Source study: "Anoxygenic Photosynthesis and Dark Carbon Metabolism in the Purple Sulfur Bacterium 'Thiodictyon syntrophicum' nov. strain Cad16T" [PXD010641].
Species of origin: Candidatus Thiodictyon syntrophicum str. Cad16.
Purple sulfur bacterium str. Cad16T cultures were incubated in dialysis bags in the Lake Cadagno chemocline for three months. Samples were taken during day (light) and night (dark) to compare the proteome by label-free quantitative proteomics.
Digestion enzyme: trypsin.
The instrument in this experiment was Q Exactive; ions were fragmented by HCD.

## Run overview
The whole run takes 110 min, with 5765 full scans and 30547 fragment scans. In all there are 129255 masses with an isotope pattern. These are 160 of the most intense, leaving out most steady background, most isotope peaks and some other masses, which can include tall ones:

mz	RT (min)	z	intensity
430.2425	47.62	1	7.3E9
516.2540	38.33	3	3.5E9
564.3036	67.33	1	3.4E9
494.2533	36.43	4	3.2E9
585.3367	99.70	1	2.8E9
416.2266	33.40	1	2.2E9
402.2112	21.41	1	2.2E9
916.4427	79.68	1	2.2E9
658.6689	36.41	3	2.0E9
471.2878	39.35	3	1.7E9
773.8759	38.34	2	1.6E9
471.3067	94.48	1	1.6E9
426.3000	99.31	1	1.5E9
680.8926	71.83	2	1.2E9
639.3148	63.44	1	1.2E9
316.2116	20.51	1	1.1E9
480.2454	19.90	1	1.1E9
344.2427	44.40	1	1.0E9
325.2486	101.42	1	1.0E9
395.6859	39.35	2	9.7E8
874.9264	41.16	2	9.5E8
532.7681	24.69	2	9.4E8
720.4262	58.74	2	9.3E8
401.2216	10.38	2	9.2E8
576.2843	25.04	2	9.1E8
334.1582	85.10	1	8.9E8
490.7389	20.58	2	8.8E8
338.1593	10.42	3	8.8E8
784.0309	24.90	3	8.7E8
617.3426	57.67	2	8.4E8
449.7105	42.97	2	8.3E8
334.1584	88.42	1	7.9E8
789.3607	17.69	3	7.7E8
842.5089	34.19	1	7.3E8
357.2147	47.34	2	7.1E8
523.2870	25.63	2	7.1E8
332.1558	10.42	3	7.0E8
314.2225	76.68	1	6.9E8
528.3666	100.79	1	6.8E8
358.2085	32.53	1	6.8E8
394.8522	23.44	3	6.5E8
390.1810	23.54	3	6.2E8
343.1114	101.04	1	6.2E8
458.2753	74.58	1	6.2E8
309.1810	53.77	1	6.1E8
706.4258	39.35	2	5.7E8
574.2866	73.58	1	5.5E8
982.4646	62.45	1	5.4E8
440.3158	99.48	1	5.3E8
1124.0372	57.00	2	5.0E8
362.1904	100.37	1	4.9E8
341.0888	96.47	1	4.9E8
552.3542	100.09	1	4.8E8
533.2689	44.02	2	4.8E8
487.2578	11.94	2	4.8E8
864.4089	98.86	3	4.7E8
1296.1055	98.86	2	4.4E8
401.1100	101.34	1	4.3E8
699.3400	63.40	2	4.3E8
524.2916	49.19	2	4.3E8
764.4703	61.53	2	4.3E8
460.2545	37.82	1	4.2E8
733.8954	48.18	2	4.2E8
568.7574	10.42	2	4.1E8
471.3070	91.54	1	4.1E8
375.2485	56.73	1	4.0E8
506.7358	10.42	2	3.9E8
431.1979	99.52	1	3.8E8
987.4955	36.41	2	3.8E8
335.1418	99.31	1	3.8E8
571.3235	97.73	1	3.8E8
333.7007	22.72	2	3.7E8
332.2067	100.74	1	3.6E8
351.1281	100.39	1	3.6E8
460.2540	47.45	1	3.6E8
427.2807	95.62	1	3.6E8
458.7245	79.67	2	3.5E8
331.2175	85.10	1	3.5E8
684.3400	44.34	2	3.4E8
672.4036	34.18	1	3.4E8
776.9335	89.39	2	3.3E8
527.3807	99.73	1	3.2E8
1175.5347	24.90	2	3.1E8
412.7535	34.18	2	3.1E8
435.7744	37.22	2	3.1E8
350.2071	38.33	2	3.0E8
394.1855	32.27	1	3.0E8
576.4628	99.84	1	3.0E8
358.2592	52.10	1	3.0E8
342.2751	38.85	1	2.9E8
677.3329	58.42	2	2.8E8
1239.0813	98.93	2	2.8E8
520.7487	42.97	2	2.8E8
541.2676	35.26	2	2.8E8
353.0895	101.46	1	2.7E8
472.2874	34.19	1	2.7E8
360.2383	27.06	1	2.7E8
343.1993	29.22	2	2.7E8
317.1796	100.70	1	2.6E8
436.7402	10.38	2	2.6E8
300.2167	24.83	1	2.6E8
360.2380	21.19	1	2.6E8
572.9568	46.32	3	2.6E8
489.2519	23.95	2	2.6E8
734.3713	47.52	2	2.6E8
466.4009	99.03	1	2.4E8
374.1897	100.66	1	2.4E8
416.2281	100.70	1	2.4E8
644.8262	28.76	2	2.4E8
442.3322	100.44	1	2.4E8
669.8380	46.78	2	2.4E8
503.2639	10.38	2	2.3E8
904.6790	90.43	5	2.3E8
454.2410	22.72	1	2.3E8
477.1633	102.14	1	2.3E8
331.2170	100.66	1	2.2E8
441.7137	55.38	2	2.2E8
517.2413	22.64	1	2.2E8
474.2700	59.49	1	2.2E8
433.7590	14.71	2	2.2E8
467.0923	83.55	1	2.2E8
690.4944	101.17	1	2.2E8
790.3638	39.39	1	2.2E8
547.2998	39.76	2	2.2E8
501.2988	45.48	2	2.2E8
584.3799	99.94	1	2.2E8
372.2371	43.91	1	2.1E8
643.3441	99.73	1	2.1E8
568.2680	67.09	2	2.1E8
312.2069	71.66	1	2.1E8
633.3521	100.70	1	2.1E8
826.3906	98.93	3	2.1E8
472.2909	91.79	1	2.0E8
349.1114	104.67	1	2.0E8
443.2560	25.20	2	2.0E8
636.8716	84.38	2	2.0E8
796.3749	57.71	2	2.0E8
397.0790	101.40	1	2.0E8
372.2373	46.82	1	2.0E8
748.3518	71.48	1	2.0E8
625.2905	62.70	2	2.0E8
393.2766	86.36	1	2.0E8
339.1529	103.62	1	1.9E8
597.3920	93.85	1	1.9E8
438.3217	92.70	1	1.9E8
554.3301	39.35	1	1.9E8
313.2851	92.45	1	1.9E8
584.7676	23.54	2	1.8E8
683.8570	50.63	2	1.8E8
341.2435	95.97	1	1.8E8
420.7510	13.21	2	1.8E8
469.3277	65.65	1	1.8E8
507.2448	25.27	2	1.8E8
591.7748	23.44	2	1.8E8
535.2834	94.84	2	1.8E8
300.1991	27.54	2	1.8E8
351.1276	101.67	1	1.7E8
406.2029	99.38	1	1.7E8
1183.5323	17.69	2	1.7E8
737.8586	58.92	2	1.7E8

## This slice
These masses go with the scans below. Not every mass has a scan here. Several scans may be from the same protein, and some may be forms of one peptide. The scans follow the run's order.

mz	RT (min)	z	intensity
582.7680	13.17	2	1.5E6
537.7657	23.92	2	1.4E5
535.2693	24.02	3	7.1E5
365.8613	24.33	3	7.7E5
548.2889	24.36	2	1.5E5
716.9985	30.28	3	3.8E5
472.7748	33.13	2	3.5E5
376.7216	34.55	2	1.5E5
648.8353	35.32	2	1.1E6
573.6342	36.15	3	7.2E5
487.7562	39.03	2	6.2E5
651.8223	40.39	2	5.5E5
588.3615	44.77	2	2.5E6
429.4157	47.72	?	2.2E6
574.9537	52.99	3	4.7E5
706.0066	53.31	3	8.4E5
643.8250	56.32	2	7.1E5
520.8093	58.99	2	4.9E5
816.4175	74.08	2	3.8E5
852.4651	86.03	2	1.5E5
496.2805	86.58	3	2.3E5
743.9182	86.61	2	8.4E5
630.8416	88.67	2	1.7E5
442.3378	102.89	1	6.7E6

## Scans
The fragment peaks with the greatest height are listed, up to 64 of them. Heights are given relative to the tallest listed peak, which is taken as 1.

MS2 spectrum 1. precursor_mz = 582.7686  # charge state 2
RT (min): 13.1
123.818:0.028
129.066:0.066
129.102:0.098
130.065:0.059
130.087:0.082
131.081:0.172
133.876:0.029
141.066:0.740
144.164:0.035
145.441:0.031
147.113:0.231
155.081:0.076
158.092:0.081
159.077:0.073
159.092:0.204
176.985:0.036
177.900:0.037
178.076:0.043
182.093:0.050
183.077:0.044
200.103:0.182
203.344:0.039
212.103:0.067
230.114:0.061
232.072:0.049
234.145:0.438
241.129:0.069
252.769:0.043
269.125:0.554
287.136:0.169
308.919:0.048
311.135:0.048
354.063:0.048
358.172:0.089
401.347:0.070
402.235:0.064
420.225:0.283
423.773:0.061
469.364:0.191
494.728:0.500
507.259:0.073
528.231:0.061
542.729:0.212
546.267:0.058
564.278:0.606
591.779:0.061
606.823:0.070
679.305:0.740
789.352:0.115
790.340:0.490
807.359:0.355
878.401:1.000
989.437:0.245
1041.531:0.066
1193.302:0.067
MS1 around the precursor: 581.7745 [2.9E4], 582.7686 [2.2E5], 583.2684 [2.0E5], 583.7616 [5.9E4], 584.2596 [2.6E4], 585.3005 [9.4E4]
Peptide: GTQAQDGSWSK
ID confidence: 99%
Peak assignments: 129.102 -> y(1)-H2O, 130.087 -> y(1)-NH3, 131.081 -> a(2), 141.066 -> b(2)-H2O, 147.113 -> y(1), 159.077 -> b(2), 159.092 -> imm W, 200.103 -> int QA, 212.103 -> int TQ-H2O, 230.114 -> int TQ, 234.145 -> y(2), 269.125 -> b(3)-H2O, 287.136 -> b(3), 358.172 -> b(4), 420.225 -> y(3), 494.728 -> y(9)-H2O²⁺, 507.259 -> y(4), 546.267 -> y(5)-H2O, 564.278 -> y(5), 679.305 -> y(6), 789.352 -> y(7)-H2O, 790.340 -> y(7)-NH3, 807.359 -> y(7), 878.401 -> y(8), 989.437 -> y(9)-NH3

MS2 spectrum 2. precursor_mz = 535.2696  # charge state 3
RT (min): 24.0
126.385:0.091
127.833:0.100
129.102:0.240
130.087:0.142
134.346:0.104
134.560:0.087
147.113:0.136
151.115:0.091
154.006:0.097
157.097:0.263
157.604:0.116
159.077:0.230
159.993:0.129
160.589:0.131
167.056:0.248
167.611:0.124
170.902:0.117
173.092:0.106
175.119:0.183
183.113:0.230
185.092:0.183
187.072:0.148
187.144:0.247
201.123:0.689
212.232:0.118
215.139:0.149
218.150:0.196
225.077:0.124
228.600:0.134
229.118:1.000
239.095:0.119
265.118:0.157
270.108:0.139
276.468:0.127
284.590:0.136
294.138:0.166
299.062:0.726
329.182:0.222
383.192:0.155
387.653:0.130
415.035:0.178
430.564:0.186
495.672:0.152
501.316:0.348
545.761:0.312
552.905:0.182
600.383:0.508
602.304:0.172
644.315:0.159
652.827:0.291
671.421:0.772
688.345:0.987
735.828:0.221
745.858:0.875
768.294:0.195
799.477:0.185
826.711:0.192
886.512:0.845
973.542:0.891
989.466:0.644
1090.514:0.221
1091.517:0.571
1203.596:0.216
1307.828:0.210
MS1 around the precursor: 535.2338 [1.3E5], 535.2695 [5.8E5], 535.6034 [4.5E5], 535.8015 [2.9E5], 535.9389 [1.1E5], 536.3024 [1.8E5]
Peptide: IDATLTDEQRDQAK
ID confidence: 99%
Peak assignments: 129.102 -> y(1)-H2O, 130.087 -> y(1)-NH3, 147.113 -> y(1), 201.123 -> a(2), 218.150 -> y(2), 229.118 -> b(2), 329.182 -> y(3)-NH3, 383.192 -> b(4)-H2O, 545.761 -> y(9)²⁺, 602.304 -> y(10)²⁺, 644.315 -> y(11)-NH3²⁺, 652.827 -> y(11)²⁺, 688.345 -> y(12)²⁺, 745.858 -> y(13)²⁺, 989.466 -> y(8), 1090.514 -> y(9), 1203.596 -> y(10)

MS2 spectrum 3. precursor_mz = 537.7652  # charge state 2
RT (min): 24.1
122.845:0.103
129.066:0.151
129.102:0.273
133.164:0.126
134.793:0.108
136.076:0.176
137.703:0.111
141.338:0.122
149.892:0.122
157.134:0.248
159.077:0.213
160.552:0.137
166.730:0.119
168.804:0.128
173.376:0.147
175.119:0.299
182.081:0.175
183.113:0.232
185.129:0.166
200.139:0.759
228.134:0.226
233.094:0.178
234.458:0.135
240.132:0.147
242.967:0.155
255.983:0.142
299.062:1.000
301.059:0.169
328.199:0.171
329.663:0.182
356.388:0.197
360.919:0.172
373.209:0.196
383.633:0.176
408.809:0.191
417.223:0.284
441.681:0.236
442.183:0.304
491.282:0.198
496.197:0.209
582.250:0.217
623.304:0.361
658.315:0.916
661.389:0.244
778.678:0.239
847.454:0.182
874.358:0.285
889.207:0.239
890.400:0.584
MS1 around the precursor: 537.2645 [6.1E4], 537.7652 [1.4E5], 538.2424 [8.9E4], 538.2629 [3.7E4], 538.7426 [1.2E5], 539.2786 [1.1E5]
Peptide: not identified

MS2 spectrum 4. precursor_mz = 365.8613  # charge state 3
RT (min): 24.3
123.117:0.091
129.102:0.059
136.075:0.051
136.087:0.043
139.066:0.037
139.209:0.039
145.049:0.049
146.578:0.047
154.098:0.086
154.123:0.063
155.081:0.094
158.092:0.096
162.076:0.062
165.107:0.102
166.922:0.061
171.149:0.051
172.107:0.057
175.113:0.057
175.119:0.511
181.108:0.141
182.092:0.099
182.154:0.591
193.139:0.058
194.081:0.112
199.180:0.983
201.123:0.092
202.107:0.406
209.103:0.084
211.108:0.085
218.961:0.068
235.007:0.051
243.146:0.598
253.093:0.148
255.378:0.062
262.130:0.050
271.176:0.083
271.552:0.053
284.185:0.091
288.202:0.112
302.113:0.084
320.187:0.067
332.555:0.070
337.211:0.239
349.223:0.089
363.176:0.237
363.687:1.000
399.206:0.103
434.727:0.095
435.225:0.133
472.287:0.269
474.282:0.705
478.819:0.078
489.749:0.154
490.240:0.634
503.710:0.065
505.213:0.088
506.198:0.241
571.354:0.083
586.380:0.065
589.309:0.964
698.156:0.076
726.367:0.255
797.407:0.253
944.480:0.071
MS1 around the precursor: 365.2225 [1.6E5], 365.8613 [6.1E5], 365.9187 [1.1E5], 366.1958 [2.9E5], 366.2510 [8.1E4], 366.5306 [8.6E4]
Peptide: VQAAHDWIR
ID confidence: 99%
Peak assignments: 158.092 -> y(1)-NH3, 175.119 -> y(1), 181.108 -> int AH-CO, 209.103 -> int AH, 211.108 -> b(2)-NH3, 253.093 -> int HD, 271.176 -> a(3), 288.202 -> y(2), 302.113 -> int DW, 363.687 -> y(5)²⁺, 399.206 -> y(6)²⁺, 434.727 -> y(7)²⁺, 474.282 -> y(3), 489.749 -> y(8)-H2O²⁺, 490.240 -> b(5)-NH3, 589.309 -> y(4), 726.367 -> y(5), 797.407 -> y(6)

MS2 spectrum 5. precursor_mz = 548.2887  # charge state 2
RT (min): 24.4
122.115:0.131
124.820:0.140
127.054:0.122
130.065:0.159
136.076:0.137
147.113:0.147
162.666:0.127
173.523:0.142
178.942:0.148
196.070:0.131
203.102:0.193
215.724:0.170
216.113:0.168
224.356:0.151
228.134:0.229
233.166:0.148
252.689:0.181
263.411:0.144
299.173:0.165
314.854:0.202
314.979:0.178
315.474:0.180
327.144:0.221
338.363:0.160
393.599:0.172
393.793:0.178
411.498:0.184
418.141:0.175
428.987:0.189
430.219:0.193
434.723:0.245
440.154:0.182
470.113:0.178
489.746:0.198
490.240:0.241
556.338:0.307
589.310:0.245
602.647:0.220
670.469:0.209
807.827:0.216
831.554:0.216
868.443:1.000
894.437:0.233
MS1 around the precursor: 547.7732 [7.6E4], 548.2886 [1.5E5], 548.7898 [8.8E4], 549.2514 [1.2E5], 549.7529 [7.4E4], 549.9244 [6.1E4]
Peptide: VQAAHDWIR
ID confidence: 80%
Other candidates: other (confidence 20%)
Peak assignments: 228.134 -> b(2), 299.173 -> b(3), 434.723 -> y(7)²⁺, 489.746 -> y(8)-H2O²⁺, 490.240 -> b(5)-NH3, 589.310 -> y(4), 868.443 -> y(7)

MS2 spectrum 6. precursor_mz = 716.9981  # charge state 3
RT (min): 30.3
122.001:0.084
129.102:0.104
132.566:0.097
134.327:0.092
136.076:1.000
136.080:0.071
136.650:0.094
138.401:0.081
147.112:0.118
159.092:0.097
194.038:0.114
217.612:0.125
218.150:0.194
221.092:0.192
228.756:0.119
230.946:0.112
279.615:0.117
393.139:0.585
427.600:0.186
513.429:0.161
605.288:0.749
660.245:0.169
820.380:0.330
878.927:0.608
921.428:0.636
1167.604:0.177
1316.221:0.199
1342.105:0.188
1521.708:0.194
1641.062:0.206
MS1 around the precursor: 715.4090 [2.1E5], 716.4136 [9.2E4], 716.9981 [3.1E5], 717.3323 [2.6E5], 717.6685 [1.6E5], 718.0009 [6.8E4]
Peptide: YGGDPLRDPGAETSQGQSDAK
ID confidence: 90%
Peak assignments: 129.102 -> y(1)-H2O, 136.076 -> imm Y, 147.112 -> y(1), 218.150 -> y(2), 221.092 -> b(2), 393.139 -> b(4), 605.288 -> y(6), 820.380 -> y(8), 878.927 -> y(17)²⁺, 921.428 -> y(9)

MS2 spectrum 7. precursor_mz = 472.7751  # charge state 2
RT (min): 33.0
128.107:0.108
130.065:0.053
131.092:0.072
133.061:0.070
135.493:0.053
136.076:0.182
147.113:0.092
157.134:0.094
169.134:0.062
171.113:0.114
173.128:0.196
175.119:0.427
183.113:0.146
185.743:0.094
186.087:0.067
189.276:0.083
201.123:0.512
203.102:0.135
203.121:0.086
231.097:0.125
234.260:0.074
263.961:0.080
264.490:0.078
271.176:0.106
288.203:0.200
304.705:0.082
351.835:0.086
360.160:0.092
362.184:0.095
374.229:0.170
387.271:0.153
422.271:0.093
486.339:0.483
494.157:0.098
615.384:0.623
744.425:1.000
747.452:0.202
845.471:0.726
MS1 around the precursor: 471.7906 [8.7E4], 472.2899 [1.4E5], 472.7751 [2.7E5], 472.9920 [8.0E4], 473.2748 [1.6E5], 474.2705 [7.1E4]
Peptide: VTEEVVLR
ID confidence: 99%
Peak assignments: 173.128 -> a(2), 175.119 -> y(1), 183.113 -> b(2)-H2O, 201.123 -> b(2), 203.102 -> int TE-CO, 231.097 -> int TE, 271.176 -> y(2)-NH3, 288.203 -> y(2), 387.271 -> y(3), 486.339 -> y(4), 615.384 -> y(5), 744.425 -> y(6), 845.471 -> y(7)

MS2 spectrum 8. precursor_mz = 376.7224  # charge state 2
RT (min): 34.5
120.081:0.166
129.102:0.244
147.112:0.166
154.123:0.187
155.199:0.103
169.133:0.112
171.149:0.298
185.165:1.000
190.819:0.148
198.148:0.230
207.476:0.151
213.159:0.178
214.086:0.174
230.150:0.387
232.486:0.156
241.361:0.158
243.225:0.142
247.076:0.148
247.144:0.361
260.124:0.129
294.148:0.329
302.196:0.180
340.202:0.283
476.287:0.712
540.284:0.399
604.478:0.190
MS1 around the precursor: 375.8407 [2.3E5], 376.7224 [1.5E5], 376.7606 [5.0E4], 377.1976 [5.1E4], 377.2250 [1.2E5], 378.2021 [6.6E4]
Peptide: unknown

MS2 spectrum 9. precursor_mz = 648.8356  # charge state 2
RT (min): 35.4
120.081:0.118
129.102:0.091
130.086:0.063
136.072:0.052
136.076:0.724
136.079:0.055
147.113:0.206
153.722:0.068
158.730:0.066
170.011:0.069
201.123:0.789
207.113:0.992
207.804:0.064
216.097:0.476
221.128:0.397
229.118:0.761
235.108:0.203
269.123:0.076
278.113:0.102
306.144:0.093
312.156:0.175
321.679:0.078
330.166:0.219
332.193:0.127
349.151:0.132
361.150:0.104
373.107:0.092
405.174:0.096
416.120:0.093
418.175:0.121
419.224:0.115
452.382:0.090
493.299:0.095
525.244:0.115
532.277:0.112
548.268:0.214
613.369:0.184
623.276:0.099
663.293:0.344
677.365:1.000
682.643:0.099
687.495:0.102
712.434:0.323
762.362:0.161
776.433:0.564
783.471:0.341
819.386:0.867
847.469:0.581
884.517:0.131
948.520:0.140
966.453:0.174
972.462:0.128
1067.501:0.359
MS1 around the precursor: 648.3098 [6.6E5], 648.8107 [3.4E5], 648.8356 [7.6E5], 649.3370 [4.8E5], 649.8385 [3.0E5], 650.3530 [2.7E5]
Peptide: AYNTAVAM[Oxidation]QALK
ID confidence: 99%
Peak assignments: 129.102 -> y(1)-H2O, 130.086 -> y(1)-NH3, 136.076 -> imm Y, 147.113 -> y(1), 207.113 -> a(2), 235.108 -> b(2), 349.151 -> b(3), 418.175 -> int AM[Oxidation]QA, 613.369 -> y(6)-CH4SO, 677.365 -> y(6), 712.434 -> y(7)-CH4SO, 776.433 -> y(7), 783.471 -> y(8)-CH4SO, 847.469 -> y(8), 884.517 -> y(9)-CH4SO, 948.520 -> y(9)

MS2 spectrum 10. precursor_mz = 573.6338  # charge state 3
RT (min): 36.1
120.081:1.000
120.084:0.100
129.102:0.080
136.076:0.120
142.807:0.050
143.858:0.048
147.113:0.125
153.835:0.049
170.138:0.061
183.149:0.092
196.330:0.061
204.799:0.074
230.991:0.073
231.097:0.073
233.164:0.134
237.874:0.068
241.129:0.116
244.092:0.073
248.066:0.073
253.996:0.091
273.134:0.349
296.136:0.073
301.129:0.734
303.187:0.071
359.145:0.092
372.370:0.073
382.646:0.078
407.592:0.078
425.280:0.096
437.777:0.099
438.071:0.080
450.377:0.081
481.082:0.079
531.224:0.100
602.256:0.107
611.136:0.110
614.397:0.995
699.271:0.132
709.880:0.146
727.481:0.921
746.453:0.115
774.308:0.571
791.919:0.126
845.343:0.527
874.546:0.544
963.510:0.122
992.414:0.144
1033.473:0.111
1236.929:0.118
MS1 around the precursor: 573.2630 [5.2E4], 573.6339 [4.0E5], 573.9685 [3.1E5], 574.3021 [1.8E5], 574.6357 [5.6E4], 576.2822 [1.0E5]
Peptide: HYTEADGAFITRPIK
ID confidence: 99%
Peak assignments: 120.081 -> imm F, 129.102 -> y(1)-H2O, 136.076 -> imm Y, 147.113 -> y(1), 231.097 -> int TE, 244.092 -> int ADG, 273.134 -> a(2), 301.129 -> b(2), 359.145 -> b(6)²⁺, 437.777 -> y(7)²⁺, 531.224 -> b(4), 602.256 -> b(5), 614.397 -> y(5), 699.271 -> b(6)-H2O, 709.880 -> y(13)²⁺, 727.481 -> y(6), 774.308 -> b(7), 845.343 -> b(8), 874.546 -> y(7), 992.414 -> b(9)

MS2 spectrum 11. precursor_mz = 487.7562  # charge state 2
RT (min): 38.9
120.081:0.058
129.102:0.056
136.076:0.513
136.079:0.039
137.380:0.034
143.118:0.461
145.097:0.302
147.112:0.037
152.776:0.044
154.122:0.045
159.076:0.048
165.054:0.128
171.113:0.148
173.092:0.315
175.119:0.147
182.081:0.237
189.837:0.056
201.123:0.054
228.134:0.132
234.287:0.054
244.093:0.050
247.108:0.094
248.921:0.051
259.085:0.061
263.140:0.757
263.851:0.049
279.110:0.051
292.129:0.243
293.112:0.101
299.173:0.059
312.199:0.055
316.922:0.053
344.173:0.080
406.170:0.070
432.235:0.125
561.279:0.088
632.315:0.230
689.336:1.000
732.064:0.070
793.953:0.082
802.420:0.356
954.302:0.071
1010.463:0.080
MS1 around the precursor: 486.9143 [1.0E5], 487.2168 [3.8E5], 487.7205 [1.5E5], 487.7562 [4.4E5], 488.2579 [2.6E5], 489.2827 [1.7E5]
Peptide: TALGAEAWR
ID confidence: 99%
Peak assignments: 145.097 -> a(2), 173.092 -> b(2), 175.119 -> y(1), 344.173 -> y(2)-NH3, 432.235 -> y(3), 561.279 -> y(4), 632.315 -> y(5), 689.336 -> y(6), 802.420 -> y(7)

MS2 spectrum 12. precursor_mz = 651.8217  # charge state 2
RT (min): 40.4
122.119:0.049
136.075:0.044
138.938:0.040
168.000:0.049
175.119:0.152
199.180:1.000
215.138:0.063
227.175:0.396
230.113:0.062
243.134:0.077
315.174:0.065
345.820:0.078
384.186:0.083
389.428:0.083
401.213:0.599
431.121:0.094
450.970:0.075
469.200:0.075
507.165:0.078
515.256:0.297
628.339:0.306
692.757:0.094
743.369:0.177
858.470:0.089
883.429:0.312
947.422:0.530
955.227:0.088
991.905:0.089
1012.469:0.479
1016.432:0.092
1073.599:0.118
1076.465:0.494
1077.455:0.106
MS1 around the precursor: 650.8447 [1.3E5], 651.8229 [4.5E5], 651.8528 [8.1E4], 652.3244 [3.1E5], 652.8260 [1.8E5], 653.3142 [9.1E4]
Peptide: LIEGM[Oxidation]DLNPER
ID confidence: 99%
Peak assignments: 175.119 -> y(1), 199.180 -> a(2), 215.138 -> int IE-CO, 227.175 -> b(2), 243.134 -> int IE, 384.186 -> y(3)-NH3, 401.213 -> y(3), 515.256 -> y(4), 628.339 -> y(5), 743.369 -> y(6), 883.429 -> y(8)-CH4SO, 947.422 -> y(8), 1012.469 -> y(9)-CH4SO, 1076.465 -> y(9)

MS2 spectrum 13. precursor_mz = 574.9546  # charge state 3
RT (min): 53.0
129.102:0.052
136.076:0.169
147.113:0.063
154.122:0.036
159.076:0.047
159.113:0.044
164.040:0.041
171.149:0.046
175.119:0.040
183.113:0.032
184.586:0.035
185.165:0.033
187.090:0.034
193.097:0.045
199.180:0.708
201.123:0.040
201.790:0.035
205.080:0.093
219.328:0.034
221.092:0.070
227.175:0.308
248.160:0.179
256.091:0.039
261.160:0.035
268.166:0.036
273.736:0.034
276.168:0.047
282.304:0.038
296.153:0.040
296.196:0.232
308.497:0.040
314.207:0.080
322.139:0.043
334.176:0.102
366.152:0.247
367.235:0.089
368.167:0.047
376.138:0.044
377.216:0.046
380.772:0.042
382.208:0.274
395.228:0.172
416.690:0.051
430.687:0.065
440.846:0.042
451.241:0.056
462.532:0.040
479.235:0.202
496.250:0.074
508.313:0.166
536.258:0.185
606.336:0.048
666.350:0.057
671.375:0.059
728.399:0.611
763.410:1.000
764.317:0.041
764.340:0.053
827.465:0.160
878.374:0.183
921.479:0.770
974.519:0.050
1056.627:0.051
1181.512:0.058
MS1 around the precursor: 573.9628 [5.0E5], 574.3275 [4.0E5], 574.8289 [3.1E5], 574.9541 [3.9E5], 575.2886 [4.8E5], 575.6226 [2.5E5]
Peptide: HGGNLGTDGSVGYLFTK
ID confidence: 99%
Peak assignments: 129.102 -> y(1)-H2O, 136.076 -> imm Y, 147.113 -> y(1), 248.160 -> y(2), 334.176 -> int GYL, 366.152 -> b(4), 377.216 -> y(3)-H2O, 395.228 -> y(3), 451.241 -> a(5), 479.235 -> b(5), 508.313 -> y(4), 536.258 -> b(6), 671.375 -> y(5), 728.399 -> y(6), 827.465 -> y(7), 878.374 -> b(10)-H2O
Another precursor seems to contribute: LLSAPGLGYTR/2 at m/z 574.33, with 175.119 -> y(1), 227.175 -> b(2), 276.168 -> y(2), 314.207 -> b(3), 496.250 -> y(4), 763.410 -> y(7), 921.479 -> y(9)

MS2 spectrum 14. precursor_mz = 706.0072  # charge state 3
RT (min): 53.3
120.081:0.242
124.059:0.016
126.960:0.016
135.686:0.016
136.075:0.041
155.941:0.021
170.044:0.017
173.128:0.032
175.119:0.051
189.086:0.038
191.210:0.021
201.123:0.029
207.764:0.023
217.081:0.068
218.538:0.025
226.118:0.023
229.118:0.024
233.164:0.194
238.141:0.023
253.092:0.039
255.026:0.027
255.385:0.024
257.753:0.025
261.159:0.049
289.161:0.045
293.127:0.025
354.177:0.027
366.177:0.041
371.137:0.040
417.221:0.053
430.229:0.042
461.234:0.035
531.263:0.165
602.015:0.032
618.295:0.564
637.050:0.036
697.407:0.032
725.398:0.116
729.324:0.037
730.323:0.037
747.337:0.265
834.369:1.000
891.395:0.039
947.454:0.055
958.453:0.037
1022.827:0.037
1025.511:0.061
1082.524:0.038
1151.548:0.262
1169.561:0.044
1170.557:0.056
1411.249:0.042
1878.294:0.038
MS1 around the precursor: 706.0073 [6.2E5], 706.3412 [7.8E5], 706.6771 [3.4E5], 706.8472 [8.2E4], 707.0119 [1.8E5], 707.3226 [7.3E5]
Peptide: FLLDHVNADGSISESNQNR
ID confidence: 99%
Peak assignments: 120.081 -> imm F, 173.128 -> int SI-CO, 175.119 -> y(1), 189.086 -> int SE-CO, 201.123 -> int SI, 217.081 -> int SE, 229.118 -> int LD, 233.164 -> a(2), 253.092 -> int DH, 261.159 -> b(2), 289.161 -> y(2), 366.177 -> int LDH, 417.221 -> y(3), 531.263 -> y(4), 618.295 -> y(5), 697.407 -> a(6), 725.398 -> b(6), 729.324 -> y(6)-H2O, 747.337 -> y(6), 834.369 -> y(7), 947.454 -> y(8), 1025.511 -> b(9), 1082.524 -> b(10), 1151.548 -> b(11)-H2O, 1169.561 -> b(11), 1170.557 -> b(11) iso1

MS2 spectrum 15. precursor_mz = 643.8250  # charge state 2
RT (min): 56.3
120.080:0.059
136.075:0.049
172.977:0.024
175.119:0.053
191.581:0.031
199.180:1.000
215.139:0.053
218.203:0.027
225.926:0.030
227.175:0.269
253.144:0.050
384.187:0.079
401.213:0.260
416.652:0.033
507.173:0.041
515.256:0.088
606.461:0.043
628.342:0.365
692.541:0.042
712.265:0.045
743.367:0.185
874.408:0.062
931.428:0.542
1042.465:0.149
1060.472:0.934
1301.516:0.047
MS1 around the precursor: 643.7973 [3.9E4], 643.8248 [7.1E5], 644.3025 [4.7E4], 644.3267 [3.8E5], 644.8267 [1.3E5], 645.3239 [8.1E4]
Compared with scan 12, the neutral mass is about 15.99 Da lighter. Recurring here: that scan's b(2), y(1), y(3), y(4), y(5) and y(6). Moved by the same mass: scan 12's y(8) to 931.428, y(9) to 1060.472.
Peptide: LIEGMDLNPER
ID confidence: 99%
Peak assignments: 175.119 -> y(1), 199.180 -> a(2), 227.175 -> b(2), 384.187 -> y(3)-NH3, 401.213 -> y(3), 515.256 -> y(4), 628.342 -> y(5), 743.367 -> y(6), 874.408 -> y(7), 931.428 -> y(8), 1042.465 -> y(9)-H2O, 1060.472 -> y(9)

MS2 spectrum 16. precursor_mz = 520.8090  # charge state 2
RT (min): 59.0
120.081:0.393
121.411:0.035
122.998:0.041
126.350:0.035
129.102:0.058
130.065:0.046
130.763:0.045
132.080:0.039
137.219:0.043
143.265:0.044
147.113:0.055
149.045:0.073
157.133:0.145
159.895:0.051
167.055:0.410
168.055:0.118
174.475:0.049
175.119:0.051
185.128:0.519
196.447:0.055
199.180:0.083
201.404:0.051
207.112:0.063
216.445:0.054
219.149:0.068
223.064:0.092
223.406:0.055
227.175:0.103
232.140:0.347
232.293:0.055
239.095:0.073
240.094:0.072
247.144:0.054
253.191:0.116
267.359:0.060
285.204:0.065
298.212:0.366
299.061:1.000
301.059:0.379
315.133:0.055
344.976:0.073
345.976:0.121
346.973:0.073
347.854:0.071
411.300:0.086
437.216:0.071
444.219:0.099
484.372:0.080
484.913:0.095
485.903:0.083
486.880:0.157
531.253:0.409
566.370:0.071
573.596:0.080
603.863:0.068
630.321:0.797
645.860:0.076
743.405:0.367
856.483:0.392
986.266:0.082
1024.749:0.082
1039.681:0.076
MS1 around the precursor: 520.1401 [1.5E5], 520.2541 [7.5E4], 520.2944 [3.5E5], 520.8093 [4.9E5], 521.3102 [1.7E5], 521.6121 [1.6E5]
Peptide: LALLVSPDGR
ID confidence: 99%
Peak assignments: 157.133 -> a(2), 175.119 -> y(1), 185.128 -> b(2), 232.140 -> y(2), 298.212 -> b(3), 411.300 -> b(4), 444.219 -> y(4), 531.253 -> y(5), 630.321 -> y(6), 743.405 -> y(7), 856.483 -> y(8)

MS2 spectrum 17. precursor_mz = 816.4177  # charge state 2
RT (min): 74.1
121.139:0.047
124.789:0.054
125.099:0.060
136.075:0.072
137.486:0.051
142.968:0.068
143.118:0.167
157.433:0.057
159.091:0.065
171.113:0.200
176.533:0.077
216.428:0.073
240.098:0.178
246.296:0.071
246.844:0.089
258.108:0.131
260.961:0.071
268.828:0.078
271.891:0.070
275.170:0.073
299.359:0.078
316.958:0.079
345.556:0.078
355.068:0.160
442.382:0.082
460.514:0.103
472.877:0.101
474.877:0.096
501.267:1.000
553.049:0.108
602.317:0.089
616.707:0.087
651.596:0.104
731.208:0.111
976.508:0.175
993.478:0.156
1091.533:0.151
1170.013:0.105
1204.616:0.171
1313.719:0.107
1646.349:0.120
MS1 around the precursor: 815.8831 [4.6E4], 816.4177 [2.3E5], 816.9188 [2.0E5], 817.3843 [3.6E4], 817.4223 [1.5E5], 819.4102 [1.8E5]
Peptide: GIEQLDFNLTPEQK
ID confidence: 99%
Peak assignments: 143.118 -> a(2), 171.113 -> b(2), 240.098 -> int EQ-H2O, 258.108 -> int EQ, 275.170 -> y(2), 501.267 -> y(4), 602.317 -> y(5), 976.508 -> y(8), 1091.533 -> y(9), 1204.616 -> y(10)

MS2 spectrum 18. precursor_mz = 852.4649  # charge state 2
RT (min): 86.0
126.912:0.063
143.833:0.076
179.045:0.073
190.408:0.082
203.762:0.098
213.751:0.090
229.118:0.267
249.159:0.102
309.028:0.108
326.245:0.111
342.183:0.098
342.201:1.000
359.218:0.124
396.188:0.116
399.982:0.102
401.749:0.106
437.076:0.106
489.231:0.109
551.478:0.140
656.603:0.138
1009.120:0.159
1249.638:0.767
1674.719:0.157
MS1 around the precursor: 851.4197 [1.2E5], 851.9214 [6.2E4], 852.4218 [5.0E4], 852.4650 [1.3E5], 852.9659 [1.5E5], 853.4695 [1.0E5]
Peptide: LDLLPGATAADLTAAYK
ID confidence: 60%
Other candidates: other (confidence 40%)
Peak assignments: 229.118 -> b(2), 342.201 -> b(3), 1249.638 -> y(13)

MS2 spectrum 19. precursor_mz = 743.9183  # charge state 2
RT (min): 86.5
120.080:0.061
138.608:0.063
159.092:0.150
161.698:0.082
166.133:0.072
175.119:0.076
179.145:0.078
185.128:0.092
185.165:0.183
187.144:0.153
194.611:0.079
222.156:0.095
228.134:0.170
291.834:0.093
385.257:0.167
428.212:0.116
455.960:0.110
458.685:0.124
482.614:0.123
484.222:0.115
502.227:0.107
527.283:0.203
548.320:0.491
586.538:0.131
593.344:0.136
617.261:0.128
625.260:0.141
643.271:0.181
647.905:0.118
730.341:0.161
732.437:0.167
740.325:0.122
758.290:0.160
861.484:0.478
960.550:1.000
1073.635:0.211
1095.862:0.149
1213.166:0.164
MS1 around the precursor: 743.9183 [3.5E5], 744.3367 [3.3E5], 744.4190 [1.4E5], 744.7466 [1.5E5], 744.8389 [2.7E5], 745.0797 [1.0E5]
Peptide: ADVQLVEALYPLR
ID confidence: 99%
Peak assignments: 175.119 -> y(1), 185.128 -> int AL, 228.134 -> int VQ, 385.257 -> y(3), 527.283 -> b(5), 548.320 -> y(4), 732.437 -> y(6), 861.484 -> y(7), 960.550 -> y(8), 1073.635 -> y(9)

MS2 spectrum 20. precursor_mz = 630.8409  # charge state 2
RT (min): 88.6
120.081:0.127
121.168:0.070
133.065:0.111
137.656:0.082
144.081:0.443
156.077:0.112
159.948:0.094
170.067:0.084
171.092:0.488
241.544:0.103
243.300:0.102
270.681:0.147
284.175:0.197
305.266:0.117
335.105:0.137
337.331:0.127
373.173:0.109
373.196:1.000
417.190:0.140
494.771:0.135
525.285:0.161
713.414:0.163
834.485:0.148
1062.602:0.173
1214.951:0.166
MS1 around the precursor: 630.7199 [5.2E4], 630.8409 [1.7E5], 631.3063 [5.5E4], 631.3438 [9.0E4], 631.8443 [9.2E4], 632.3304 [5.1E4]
Peptide: no reliable match

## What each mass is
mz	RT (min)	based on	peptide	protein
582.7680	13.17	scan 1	GTQAQDGSWSK	Squalene cyclase C-terminal domain-containing protein (A0A2K8U967)
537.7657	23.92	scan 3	unassigned	-
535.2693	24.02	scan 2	IDATLTDEQRDQAK	Uncharacterized protein (A0A2K8UIC2)
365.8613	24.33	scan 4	VQAAHDWIR	Squalene cyclase C-terminal domain-containing protein (A0A2K8U967)
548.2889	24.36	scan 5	VQAAHDWIR (uncertain)	Squalene cyclase C-terminal domain-containing protein (A0A2K8U967), if the peptide is right
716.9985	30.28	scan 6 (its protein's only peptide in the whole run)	YGGDPLRDPGAETSQGQSDAK	Trypsin (A0A2K8UFZ5) (rests on one peptide)
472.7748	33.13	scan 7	VTEEVVLR	Carbamoyltransferase (A0A2K8U5Y2)
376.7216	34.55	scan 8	unassigned	-
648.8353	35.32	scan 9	AYNTAVAM[Oxidation]QALK	Squalene cyclase C-terminal domain-containing protein (A0A2K8U967)
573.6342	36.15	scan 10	HYTEADGAFITRPIK	Squalene cyclase C-terminal domain-containing protein (A0A2K8U967)
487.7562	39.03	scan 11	TALGAEAWR	Uncharacterized protein (A0A2K8U7P7)
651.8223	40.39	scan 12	LIEGM[Oxidation]DLNPER	Uncharacterized protein (A0A2K8U7P7)
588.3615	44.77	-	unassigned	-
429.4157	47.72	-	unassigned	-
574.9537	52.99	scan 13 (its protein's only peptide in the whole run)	HGGNLGTDGSVGYLFTK	Probable transcriptional regulatory protein THSYN_22160 (A0A2K8UCR5) (rests on one peptide)
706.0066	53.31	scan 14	FLLDHVNADGSISESNQNR	Squalene cyclase C-terminal domain-containing protein (A0A2K8U967)
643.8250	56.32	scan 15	LIEGMDLNPER	Uncharacterized protein (A0A2K8U7P7)
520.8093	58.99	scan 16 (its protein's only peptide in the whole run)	LALLVSPDGR	Quercetin 2,3-dioxygenase (A0A2K8UA18) (rests on one peptide)
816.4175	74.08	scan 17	GIEQLDFNLTPEQK	PNPLA domain-containing protein (A0A2K8U4E5)
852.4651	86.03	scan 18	LDLLPGATAADLTAAYK (uncertain)	glnE, if the peptide is right
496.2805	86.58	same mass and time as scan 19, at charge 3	ADVQLVEALYPLR	Uncharacterized protein (A0A2K8UIC2)
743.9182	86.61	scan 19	ADVQLVEALYPLR	Uncharacterized protein (A0A2K8UIC2)
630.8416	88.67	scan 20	unassigned	-
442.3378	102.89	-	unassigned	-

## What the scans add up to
- Scans 1, 4, 9, 10 and 14: 5 peptides of Squalene cyclase C-terminal domain-containing protein (THSYN_14920, A0A2K8U967, Candidatus Thiodictyon). These scans cover residues 93-103, 121-166 and 303-311 of its 406 residues. Scan 5 may belong here too.
- Scans 2 and 19: 2 peptides of Uncharacterized protein (THSYN_30745, A0A2K8UIC2, Candidatus Thiodictyon). These scans cover residues 6-19 and 79-91 of its 155 residues.
- Scans 11, 12 and 15: 2 peptides of Uncharacterized protein (THSYN_11775, A0A2K8U7P7, Candidatus Thiodictyon). These scans cover residues 47-55 and 71-81 of its 230 residues.